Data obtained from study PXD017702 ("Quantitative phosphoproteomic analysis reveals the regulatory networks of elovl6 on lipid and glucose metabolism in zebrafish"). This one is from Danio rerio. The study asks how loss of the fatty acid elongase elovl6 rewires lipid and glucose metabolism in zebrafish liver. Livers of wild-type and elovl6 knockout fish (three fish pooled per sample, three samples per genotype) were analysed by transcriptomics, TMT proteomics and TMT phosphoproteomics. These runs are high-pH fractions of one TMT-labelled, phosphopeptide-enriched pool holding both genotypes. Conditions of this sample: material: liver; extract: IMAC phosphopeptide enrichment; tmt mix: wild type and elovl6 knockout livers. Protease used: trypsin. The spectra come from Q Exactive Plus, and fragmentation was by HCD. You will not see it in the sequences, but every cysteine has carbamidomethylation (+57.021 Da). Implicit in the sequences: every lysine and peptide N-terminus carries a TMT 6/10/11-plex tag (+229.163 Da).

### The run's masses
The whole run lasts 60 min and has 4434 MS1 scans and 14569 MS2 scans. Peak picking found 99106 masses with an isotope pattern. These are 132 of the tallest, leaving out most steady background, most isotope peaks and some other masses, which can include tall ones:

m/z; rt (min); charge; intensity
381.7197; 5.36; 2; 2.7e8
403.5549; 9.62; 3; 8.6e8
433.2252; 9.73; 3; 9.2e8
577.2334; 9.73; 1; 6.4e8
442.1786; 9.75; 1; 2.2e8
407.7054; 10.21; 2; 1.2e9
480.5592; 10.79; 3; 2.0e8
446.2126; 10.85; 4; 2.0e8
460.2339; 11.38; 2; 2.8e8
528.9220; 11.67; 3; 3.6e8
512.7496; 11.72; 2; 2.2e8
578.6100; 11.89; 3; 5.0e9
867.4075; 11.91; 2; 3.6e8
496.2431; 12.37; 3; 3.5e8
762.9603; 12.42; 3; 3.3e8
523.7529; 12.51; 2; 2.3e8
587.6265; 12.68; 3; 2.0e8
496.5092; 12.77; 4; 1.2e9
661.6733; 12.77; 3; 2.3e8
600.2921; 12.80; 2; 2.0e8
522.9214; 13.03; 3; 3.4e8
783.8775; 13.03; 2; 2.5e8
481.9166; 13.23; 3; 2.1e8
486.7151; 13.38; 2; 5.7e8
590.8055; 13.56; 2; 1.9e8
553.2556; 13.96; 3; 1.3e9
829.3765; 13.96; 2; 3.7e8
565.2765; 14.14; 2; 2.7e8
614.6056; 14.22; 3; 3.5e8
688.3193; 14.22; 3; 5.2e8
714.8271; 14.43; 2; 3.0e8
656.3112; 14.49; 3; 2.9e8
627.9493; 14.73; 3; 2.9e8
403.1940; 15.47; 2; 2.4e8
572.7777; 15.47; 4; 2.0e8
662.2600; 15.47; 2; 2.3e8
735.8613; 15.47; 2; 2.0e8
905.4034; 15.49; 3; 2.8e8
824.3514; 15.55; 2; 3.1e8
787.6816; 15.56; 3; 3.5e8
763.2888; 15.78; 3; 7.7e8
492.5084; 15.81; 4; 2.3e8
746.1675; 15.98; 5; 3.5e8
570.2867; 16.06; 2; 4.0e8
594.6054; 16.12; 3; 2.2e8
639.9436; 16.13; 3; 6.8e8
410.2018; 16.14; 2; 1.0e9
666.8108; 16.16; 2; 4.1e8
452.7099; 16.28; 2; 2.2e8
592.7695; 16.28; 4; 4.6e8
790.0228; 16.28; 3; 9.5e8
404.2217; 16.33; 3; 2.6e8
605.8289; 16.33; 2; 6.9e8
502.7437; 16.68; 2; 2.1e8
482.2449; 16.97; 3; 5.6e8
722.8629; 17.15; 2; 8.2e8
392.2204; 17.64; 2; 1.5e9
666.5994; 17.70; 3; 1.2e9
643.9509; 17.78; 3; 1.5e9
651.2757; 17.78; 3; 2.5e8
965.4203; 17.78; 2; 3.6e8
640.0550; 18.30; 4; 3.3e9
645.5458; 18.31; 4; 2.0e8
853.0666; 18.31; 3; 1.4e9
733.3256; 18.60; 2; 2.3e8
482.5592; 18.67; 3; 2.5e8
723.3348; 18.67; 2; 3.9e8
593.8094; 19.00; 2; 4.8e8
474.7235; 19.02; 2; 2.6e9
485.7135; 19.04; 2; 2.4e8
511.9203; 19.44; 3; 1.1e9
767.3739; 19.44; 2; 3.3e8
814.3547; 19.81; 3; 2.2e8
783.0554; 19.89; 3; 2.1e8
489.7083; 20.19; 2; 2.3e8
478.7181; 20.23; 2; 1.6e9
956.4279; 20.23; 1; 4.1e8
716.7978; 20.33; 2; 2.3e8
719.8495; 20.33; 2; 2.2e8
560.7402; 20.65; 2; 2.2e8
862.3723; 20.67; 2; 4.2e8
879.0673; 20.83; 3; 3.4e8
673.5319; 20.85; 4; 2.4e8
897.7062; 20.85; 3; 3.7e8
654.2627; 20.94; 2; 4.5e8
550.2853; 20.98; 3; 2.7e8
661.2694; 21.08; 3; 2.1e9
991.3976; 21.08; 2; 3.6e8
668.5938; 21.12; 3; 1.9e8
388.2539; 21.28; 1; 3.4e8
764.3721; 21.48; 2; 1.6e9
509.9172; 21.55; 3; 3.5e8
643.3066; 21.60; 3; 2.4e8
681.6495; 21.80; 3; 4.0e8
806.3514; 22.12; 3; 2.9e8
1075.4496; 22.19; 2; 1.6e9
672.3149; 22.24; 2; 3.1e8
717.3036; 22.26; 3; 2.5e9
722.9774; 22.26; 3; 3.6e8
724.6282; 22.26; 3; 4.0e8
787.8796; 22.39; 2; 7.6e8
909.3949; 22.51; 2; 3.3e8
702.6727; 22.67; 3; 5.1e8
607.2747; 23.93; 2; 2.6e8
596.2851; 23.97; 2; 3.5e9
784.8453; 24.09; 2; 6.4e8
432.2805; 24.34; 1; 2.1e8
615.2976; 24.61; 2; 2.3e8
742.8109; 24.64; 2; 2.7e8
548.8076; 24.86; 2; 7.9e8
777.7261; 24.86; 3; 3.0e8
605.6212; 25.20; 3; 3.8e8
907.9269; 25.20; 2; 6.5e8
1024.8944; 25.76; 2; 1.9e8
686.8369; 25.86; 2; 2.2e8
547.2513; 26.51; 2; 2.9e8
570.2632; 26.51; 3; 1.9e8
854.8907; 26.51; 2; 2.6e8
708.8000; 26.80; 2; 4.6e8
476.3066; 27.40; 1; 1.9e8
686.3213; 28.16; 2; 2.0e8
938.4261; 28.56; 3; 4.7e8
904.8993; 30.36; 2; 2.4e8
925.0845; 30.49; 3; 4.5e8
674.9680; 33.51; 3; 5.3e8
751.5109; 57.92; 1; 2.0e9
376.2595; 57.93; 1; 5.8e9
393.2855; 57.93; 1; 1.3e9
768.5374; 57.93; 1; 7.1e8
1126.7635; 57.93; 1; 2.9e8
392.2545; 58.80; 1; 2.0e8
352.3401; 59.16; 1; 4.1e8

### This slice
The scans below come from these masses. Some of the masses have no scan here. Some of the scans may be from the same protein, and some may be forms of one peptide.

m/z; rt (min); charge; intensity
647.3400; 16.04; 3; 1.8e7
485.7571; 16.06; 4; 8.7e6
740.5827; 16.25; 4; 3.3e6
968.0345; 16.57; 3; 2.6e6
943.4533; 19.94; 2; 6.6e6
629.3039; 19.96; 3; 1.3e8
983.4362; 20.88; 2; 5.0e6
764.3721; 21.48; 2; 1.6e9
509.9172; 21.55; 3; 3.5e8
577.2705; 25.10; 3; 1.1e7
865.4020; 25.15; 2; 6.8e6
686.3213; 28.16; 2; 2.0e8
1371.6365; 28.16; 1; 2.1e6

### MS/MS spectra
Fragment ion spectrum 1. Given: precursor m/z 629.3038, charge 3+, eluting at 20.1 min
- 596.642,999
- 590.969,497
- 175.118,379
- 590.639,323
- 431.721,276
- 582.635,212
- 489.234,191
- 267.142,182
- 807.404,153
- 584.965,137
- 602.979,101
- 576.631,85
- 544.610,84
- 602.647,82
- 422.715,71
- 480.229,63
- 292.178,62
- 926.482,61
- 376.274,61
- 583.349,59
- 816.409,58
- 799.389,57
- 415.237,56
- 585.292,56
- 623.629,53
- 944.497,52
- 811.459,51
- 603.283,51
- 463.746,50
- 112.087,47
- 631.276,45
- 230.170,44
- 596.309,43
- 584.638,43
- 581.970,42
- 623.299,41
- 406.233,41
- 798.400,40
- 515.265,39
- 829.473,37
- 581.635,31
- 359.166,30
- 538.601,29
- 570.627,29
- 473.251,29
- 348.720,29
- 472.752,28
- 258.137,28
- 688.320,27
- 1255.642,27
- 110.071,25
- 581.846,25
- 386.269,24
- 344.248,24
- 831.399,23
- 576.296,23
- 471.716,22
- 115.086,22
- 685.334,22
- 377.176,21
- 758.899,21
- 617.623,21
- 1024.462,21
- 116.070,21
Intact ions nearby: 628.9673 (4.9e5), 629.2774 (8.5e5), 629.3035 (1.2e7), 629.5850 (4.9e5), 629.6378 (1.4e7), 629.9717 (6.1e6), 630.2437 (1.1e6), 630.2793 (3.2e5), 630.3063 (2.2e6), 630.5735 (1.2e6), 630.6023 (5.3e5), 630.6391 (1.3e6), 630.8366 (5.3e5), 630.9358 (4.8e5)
Peptide: RNT[Phospho]LDDTLDRSDR, 99%
Source protein: Catenin delta-1 isoform X3 (ctnnd1, A0AC58JST6)
Annotated peaks:
immonium R-NH3	112.087
y1	175.118
intact tag	230.170
y4-H2O(2+)	258.137
y4(2+)	267.142
b3-H3PO4(2+)	292.178
b4-H3PO4(2+)	348.720
y3-H2O	359.166
y3	377.176
b1	386.269
b5-H3PO4(2+)	406.233
y7-H2O(2+)	422.715
y7(2+)	431.721
b6-H3PO4(2+)	463.746
y8-H2O(2+)	480.229
y8(2+)	489.234
y4-H2O	515.265
b3-H3PO4	583.349
precursor-H3PO4(3+)	596.642
precursor-H2O(3+)	623.299
precursor-NH3(3+)	623.629
y5-NH3	631.276
b12-H3PO4(2+)	807.404
b5-H3PO4	811.459
b6-H3PO4	926.482
b6	1024.462
b9-H3PO4	1255.642

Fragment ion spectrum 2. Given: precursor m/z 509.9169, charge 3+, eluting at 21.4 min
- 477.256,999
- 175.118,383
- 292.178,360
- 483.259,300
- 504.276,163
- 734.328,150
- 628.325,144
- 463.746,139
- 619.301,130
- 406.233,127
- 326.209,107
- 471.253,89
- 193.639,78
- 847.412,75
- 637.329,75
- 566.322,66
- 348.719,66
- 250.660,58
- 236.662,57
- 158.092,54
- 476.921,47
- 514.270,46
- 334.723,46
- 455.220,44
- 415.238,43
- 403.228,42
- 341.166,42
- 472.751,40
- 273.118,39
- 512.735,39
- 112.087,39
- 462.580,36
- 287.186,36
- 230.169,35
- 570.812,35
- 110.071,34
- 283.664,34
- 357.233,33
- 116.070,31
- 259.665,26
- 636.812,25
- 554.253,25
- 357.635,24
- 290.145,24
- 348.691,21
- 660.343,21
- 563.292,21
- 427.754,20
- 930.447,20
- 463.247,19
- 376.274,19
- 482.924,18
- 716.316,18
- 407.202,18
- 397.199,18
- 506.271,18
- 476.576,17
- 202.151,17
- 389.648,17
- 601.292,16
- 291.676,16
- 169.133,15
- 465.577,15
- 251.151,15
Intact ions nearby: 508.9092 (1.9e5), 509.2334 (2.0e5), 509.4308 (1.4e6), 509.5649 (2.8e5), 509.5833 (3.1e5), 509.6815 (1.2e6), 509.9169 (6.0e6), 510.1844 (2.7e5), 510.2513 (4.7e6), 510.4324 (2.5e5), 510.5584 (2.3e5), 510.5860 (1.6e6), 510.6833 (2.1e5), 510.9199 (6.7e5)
Peptide: RNT[Phospho]LDDTLDR, 99%
Source protein: Catenin delta-1 isoform X3 (ctnnd1, A0AC58JST6)
Annotated peaks:
immonium R-NH3	112.087
y1-NH3	158.092
y1	175.118
b1(2+)	193.639
intact tag	230.169
b2(2+)	250.660
y2-NH3	273.118
y2	290.145
b3-H3PO4(2+)	292.178
b3(2+)	341.166
b4-H3PO4(2+)	348.719
y3	403.228
b5-H3PO4(2+)	406.233
b5(2+)	455.220
b6-H3PO4(2+)	463.746
precursor-H3PO4(3+)	477.256
y4	504.276
b6(2+)	512.735
b7-H3PO4(2+)	514.270
b7-H2O(2+)	554.253
b8-H3PO4(2+)	570.812
y5-H2O	601.292
y5	619.301
b9-H3PO4(2+)	628.325
y6-H2O	716.316
y6	734.328
y7	847.412
y8-H3PO4	930.447

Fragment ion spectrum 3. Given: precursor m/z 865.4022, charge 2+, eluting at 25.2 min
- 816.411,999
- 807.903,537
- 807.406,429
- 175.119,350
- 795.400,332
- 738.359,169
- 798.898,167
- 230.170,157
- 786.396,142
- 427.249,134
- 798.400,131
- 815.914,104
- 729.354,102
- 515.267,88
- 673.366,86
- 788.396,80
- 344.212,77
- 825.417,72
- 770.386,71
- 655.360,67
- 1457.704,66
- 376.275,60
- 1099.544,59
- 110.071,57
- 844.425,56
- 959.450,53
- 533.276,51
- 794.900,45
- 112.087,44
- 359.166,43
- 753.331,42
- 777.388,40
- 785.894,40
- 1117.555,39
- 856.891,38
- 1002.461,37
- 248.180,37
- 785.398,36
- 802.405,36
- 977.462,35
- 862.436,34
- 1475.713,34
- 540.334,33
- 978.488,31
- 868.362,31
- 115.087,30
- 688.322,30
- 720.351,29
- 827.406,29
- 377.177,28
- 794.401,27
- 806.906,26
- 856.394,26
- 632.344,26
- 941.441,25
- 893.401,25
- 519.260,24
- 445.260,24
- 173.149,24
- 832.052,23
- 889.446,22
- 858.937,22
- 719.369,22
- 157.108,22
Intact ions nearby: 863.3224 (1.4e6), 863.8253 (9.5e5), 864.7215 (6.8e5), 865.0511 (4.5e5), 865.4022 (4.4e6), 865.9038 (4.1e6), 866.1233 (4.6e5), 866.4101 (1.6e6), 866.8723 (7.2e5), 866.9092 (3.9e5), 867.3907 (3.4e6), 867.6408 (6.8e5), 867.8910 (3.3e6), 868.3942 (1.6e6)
Peptide: NTLDDTLDRS[Phospho]DR, 65%; NT[Phospho]LDDTLDRSDR, 30%
Too few site-determining ions to place the modification firmly.
Source protein: Catenin delta-1 isoform X3 (ctnnd1, A0AC58JST6)
Annotated peaks (best match):
immonium R-NH3	112.087
y1-H2O	157.108
y1	175.119
intact tag	230.170
b1	344.212
y3-H3PO4	359.166
b2-H2O	427.249
b2	445.260
y4-H3PO4	515.267
b3-H2O	540.334
b4-H2O	655.360
b4	673.366
b11-H3PO4(2+)	729.354
b5-H2O	770.386
b5	788.396
precursor-H3PO4(2+)	816.411
y7-H3PO4	844.425
precursor-H2O(2+)	856.394
precursor-NH3(2+)	856.891
b6	889.446
y8-H3PO4	959.450
b8-H2O	1099.544
b8	1117.555
b11-H3PO4	1457.704

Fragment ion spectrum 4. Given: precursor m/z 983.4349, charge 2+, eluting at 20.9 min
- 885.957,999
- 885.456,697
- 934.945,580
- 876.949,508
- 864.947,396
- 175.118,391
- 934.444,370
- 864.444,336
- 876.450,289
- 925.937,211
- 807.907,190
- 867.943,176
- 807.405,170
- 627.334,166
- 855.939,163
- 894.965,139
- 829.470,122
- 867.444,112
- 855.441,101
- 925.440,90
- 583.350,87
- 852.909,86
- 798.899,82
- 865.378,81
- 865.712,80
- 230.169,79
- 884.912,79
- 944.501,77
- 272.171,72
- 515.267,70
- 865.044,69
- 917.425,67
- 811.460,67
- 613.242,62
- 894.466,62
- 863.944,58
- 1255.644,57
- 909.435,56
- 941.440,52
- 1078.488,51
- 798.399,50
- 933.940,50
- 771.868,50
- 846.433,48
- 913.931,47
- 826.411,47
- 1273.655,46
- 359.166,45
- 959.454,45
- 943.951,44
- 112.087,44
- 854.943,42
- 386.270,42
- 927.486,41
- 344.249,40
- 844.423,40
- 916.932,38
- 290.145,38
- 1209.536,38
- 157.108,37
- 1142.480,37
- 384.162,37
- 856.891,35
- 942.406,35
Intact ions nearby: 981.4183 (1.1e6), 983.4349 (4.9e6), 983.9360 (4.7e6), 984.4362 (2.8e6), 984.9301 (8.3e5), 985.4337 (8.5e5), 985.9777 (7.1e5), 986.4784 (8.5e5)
Relative to scan 2, the neutral mass is about 438.13 Da heavier. Recurring here: scan 2's y1 and y2. Moved by the same mass: that scan's y4 to 942.406 (y7 here).
Peptide: RNT[Phospho]LDDTLDRS[Phospho]DR, 80%; RNTLDDT[Phospho]LDRS[Phospho]DR, 20%
Too few site-determining ions to place the modification firmly.
Source protein: Catenin delta-1 isoform X3 (ctnnd1, A0AC58JST6)
Annotated peaks (best match):
immonium R-NH3	112.087
y1-H2O	157.108
y1	175.118
intact tag	230.169
y2	290.145
y3-H3PO4	359.166
b1	386.270
y4-H3PO4	515.267
b3-H3PO4	583.350
y4	613.242
b5-H3PO4	811.460
y7-H3PO4	844.423
b5	909.435
precursor-H3PO4(2+)	934.444
precursor-H3PO4(2+) M+1	934.945
y7	942.406
y8-H3PO4	959.454
b9-H3PO4	1255.644

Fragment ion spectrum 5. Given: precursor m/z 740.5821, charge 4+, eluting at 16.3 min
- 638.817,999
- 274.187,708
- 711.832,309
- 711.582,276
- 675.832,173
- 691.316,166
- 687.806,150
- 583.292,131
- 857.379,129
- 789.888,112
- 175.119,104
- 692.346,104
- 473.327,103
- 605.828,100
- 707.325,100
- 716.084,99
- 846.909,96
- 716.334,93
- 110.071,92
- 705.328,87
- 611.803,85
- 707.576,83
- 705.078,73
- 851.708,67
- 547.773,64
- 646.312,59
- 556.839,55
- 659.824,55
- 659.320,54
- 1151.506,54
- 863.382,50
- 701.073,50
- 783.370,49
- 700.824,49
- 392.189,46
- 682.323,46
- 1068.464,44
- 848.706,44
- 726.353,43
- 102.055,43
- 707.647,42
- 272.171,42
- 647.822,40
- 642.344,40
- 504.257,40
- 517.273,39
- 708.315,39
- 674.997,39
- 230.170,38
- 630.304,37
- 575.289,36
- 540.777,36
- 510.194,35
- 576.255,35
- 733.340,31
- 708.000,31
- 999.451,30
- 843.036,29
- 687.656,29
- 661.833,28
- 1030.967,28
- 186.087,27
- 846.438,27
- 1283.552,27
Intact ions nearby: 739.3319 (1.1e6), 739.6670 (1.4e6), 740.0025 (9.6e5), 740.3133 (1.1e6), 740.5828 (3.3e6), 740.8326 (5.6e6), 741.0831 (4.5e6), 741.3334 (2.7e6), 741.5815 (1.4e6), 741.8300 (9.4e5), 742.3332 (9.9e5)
Peptide: REQYSNSAGQEVNTS[Phospho]SEHEQDVR, 80%; REQYSNSAGQEVNTSS[Phospho]EHEQDVR, 15%; REQYSNSAGQEVNT[Phospho]SSEHEQDVR, 5%
Too few site-determining ions to place the modification firmly.
Source protein: G kinase-anchoring protein 1 (gkap1, Q6NWC9)
Annotated peaks (best match):
immonium E	102.055
immonium H	110.071
y1	175.119
intact tag	230.170
y2	274.187
y6(2+)	392.189
b6(2+)	504.257
internal HEQD	510.194
y4	517.273
b7(2+)	547.773
b8(2+)	583.292
b9(2+)	611.803
y5	646.312
b10(2+)	675.832
precursor-H3PO4(4+)	716.084
precursor-H3PO4(4+) M+1	716.334
y6	783.370
b12(2+)	789.888
b13(2+)	846.909
y8	999.451
y9-H3PO4	1068.464
y11-H3PO4	1283.552

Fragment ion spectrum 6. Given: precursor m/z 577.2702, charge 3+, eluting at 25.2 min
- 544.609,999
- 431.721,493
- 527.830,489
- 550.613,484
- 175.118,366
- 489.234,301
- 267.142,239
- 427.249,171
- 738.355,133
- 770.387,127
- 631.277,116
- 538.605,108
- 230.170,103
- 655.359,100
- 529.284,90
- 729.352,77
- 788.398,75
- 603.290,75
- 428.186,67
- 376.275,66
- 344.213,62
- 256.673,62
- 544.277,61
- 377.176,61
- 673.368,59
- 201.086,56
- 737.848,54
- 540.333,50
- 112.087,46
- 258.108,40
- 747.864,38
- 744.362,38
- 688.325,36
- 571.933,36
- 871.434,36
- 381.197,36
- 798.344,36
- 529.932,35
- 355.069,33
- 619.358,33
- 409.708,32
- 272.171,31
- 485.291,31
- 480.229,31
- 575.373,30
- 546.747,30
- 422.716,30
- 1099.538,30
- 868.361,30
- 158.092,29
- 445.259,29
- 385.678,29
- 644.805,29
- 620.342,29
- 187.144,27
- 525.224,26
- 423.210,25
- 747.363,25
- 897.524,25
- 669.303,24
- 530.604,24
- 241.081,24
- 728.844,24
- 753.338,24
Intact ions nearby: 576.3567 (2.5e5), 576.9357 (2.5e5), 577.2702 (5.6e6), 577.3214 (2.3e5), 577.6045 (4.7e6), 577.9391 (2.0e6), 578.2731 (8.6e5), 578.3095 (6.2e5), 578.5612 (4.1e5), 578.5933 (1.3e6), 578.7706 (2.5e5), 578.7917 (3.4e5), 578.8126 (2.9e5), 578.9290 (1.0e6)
Against scan 1, this peptide measures about 156.10 Da lighter. Recurring here: that scan's y1, y3, y4(2+), y7(2+) and y8(2+). Moved by the same mass: that scan's b6 to 868.361 (b5 here).
Peptide: NT[Phospho]LDDTLDRSDR, 99%
Source protein: Catenin delta-1 isoform X3 (ctnnd1, A0AC58JST6)
Annotated peaks:
immonium R-NH3	112.087
y1-NH3	158.092
y1	175.118
intact tag	230.170
y4(2+)	267.142
b1	344.213
y3	377.176
y6(2+)	381.197
y7-H2O(2+)	422.716
y7-NH3(2+)	423.210
b2-H3PO4	427.249
y7(2+)	431.721
y8-H2O(2+)	480.229
y8(2+)	489.234
b2	525.224
b3-H3PO4	540.333
precursor-H3PO4(3+)	544.609
y9(2+)	546.747
y10(2+)	603.290
y5-NH3	631.277
y11-H3PO4(2+)	644.805
b4-H3PO4	655.359
b11-H3PO4(2+)	729.352
y6-NH3	744.362
b4	753.338
b5-H3PO4	770.387
b5	868.361
b6-H3PO4	871.434
b8-H3PO4	1099.538

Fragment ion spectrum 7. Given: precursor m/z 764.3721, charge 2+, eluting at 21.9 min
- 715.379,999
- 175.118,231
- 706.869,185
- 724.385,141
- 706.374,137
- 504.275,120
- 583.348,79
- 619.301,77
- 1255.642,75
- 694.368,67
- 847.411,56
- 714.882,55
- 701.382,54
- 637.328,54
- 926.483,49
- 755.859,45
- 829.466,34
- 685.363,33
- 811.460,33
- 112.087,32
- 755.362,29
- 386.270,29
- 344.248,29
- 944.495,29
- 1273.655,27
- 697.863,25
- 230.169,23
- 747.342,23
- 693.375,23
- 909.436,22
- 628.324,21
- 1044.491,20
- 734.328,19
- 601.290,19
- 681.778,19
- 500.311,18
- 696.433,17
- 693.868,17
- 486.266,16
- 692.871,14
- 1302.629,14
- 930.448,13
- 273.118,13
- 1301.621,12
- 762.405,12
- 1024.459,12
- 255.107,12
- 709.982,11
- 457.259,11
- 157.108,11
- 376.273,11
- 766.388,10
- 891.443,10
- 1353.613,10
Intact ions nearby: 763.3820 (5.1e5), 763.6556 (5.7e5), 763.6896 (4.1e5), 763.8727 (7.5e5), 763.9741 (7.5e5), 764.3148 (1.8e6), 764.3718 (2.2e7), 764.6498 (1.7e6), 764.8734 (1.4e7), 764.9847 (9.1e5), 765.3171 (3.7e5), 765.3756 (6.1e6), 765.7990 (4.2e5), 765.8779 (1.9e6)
Same neutral mass as scan 2, in a different charge state and at about the same time. Shared peaks include that scan's y1, y4, y5, y6 and y7.
Peptide: RNT[Phospho]LDDTLDR, 99%
Source protein: Catenin delta-1 isoform X3 (ctnnd1, A0AC58JST6)
Annotated peaks:
immonium R-NH3	112.087
y1-H2O	157.108
y1	175.118
intact tag	230.169
y2-NH3	273.118
b1	386.270
y4-H2O	486.266
b2	500.311
y4	504.275
b3-H3PO4	583.348
y5-H2O	601.290
y5	619.301
b9-H3PO4(2+)	628.324
b4-H3PO4	696.433
precursor-H3PO4(2+)	715.379
y6	734.328
precursor-H2O(2+)	755.362
precursor-NH3(2+)	755.859
b5-H3PO4	811.460
y7	847.411
b5	909.436
b6-H3PO4	926.483
y8-H3PO4	930.448
b6	1024.459
y9-H3PO4	1044.491
b9-H3PO4	1255.642
b9	1353.613

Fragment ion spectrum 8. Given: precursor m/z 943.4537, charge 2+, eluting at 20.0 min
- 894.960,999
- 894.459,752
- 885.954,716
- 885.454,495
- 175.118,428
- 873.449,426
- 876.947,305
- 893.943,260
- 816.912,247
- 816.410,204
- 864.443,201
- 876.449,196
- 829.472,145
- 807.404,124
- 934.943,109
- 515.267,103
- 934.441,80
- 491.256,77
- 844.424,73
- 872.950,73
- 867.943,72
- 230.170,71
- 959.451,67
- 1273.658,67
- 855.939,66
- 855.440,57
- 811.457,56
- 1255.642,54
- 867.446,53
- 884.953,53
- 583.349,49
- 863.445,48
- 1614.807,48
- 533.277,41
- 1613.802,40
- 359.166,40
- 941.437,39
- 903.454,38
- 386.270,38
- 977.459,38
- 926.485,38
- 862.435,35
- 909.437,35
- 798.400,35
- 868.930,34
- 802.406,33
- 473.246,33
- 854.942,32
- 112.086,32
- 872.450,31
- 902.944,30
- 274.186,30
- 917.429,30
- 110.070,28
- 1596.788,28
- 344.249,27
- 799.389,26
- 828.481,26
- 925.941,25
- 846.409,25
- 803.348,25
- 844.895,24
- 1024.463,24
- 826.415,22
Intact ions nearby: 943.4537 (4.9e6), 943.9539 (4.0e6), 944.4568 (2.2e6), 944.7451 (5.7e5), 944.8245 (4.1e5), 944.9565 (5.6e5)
Peptide: RNT[Phospho]LDDTLDRSDR, 45%; RNTLDDTLDRS[Phospho]DR, 45%; RNTLDDT[Phospho]LDRSDR, 10%
Too few site-determining ions to place the modification firmly.
Source protein: Catenin delta-1 isoform X3 (ctnnd1, A0AC58JST6)
Annotated peaks (best match):
immonium R-NH3	112.086
y1	175.118
intact tag	230.170
y3-H2O	359.166
b1	386.270
y4-H2O	515.267
y4	533.277
b3-H3PO4	583.349
b12-H3PO4(2+)	807.404
b5-H3PO4	811.457
y7-H2O	844.424
y7	862.435
precursor-H3PO4(2+)	894.459
precursor-H3PO4(2+) M+1	894.960
b5	909.437
b6-H3PO4	926.485
precursor-H2O(2+)	934.441
precursor-NH3(2+)	934.943
y8-H2O	959.451
y8	977.459
b6	1024.463
b9-H3PO4	1255.642
b12-H3PO4	1613.802
b12-H3PO4 M+1	1614.807

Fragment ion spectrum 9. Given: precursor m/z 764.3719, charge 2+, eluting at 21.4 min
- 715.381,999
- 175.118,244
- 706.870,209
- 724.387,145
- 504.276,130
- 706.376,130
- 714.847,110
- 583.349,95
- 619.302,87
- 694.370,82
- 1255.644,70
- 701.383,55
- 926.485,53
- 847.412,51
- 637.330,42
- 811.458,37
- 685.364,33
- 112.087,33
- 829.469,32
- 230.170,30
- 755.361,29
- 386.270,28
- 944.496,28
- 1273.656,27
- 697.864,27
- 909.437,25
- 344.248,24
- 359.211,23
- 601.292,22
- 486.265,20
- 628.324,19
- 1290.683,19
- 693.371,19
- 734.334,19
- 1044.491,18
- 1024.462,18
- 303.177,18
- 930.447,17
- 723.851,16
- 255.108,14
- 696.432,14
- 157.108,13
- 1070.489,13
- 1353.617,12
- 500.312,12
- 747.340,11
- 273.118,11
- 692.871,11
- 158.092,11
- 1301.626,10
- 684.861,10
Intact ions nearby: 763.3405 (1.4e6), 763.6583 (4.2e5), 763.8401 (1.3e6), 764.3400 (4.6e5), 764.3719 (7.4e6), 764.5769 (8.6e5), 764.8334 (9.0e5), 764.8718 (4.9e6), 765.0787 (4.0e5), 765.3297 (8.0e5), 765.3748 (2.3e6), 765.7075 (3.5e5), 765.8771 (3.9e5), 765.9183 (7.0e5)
Same neutral mass as scan 2, at another charge and at about the same time. Shared peaks include scan 2's y1, y4, y5, y6 and y7.
Peptide: RNT[Phospho]LDDTLDR, 99%
Source protein: Catenin delta-1 isoform X3 (ctnnd1, A0AC58JST6)
Annotated peaks:
immonium R-NH3	112.087
y1-H2O	157.108
y1-NH3	158.092
y1	175.118
intact tag	230.170
y2-NH3	273.118
b1	386.270
y4-H2O	486.265
b2	500.312
y4	504.276
b3-H3PO4	583.349
y5-H2O	601.292
y5	619.302
b9-H3PO4(2+)	628.324
b4-H3PO4	696.432
precursor-H3PO4(2+)	715.381
y6	734.334
precursor-H2O(2+)	755.361
b5-H3PO4	811.458
y7	847.412
b5	909.437
b6-H3PO4	926.485
y8-H3PO4	930.447
b6	1024.462
y9-H3PO4	1044.491
b9-H3PO4	1255.644
b9	1353.617

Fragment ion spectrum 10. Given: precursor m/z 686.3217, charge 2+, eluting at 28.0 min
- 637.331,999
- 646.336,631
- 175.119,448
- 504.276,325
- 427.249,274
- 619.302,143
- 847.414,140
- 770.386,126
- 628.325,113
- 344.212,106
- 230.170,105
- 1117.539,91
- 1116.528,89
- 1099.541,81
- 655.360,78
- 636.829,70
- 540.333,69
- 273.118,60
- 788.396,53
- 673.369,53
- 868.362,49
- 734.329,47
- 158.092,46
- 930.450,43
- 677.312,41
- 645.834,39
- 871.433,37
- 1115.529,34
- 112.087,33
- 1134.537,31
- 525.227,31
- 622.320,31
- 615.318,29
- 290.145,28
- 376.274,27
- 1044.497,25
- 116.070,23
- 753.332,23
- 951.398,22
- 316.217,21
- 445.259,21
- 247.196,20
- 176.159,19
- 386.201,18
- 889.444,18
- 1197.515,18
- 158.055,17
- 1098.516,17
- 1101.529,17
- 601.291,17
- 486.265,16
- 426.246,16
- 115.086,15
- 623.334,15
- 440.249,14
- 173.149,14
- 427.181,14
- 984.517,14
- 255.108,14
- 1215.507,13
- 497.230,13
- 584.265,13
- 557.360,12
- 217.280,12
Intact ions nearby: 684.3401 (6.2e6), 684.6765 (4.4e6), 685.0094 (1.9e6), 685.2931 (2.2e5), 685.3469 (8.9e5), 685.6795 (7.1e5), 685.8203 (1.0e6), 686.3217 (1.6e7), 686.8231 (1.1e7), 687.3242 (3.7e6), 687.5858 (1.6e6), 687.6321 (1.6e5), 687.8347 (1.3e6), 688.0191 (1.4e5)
Compared with scan 2, the neutral mass is about 156.10 Da lighter. The peaks in common include scan 2's y1, y2, y4, y5, y6 and y7.
Peptide: NT[Phospho]LDDTLDR, 99%
Source protein: Catenin delta-1 isoform X3 (ctnnd1, A0AC58JST6)
Annotated peaks:
immonium R-NH3	112.087
y1-NH3	158.092
y1	175.119
intact tag	230.170
y2-NH3	273.118
y2	290.145
a1	316.217
b1	344.212
y3-NH3	386.201
b2-H3PO4	427.249
y4-H2O	486.265
a2	497.230
y4	504.276
b2	525.227
b3-H3PO4	540.333
y5-H2O	601.291
y5	619.302
precursor-H3PO4(2+)	637.331
b4-H3PO4	655.360
precursor-H2O(2+)	677.312
y6	734.329
b4	753.332
b5-H3PO4	770.386
y7	847.414
b5	868.362
b6-H3PO4	871.433
y8-H3PO4	930.450
b6-H2O	951.398
b7-H3PO4	984.517
b8-H3PO4	1099.541
b8	1197.515

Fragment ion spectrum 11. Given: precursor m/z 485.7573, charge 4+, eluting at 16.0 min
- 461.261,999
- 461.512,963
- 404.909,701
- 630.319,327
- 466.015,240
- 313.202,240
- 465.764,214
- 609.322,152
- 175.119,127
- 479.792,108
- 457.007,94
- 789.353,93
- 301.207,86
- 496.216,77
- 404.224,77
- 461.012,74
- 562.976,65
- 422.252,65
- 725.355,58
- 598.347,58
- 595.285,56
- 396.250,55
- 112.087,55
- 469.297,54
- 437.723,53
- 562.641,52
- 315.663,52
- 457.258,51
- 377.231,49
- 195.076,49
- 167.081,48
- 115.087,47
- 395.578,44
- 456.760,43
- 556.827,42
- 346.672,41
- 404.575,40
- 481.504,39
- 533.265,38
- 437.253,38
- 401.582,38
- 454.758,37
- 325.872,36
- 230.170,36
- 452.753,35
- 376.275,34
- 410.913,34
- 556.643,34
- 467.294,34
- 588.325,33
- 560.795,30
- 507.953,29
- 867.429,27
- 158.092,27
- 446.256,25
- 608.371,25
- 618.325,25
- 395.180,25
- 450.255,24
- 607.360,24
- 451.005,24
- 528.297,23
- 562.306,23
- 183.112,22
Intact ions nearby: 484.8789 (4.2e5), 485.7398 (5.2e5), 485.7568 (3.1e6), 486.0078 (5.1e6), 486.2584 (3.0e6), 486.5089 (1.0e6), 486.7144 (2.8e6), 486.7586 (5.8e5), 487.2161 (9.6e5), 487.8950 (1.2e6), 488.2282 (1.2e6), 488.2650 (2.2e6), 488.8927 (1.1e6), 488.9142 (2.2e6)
Peptide: APARPPRPGT[Phospho]PETQR, 99%
Source protein: WD repeat-containing protein 7 isoform X1 (wdr7, A0AC58IBW0)
Annotated peaks:
immonium R-NH3	112.087
y1-NH3	158.092
y1	175.119
intact tag	230.170
b1	301.207
b4(2+)	313.202
y5(2+)	315.663
b7(3+)	325.872
b9(3+)	377.231
y3	404.224
internal PARP	422.252
precursor-H3PO4(4+)	461.261
precursor-H3PO4(4+) M+1	461.512
b3	469.297
b7-NH3(2+)	479.792
precursor-NH3(4+)	481.504
y4	533.265
b9-NH3(2+)	556.827
y10-H3PO4(2+)	560.795
b4-NH3	608.371
y11-H3PO4(2+)	609.322
y5	630.319
y8-H3PO4	867.429

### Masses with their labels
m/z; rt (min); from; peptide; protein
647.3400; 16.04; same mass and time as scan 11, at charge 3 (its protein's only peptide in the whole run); APARPPRPGT[Phospho]PETQR; wdr7 (rests on one peptide)
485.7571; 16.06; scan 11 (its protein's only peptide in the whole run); APARPPRPGT[Phospho]PETQR; wdr7 (rests on one peptide)
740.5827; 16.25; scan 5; REQYSNSAGQEVNTS[Phospho]SEHEQDVR (site uncertain); gkap1
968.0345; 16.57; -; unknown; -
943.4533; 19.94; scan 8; RNT[Phospho]LDDTLDRSDR (site uncertain); ctnnd1
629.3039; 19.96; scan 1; RNT[Phospho]LDDTLDRSDR; ctnnd1
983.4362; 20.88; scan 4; RNT[Phospho]LDDTLDRS[Phospho]DR (site uncertain); ctnnd1
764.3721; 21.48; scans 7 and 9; RNT[Phospho]LDDTLDR; ctnnd1
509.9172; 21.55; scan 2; RNT[Phospho]LDDTLDR; ctnnd1
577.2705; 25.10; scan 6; NT[Phospho]LDDTLDRSDR; ctnnd1
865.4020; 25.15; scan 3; NTLDDTLDRS[Phospho]DR (site uncertain); ctnnd1
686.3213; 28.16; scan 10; NT[Phospho]LDDTLDR; ctnnd1
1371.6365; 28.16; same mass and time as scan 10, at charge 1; NT[Phospho]LDDTLDR; ctnnd1

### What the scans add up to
- Scans 1, 2, 3, 4, 6, 7, 8, 9 and 10: 4 peptides of Catenin delta-1 isoform X3 (ctnnd1, A0AC58JST6). These scans cover residues 896-908 of its 931 residues.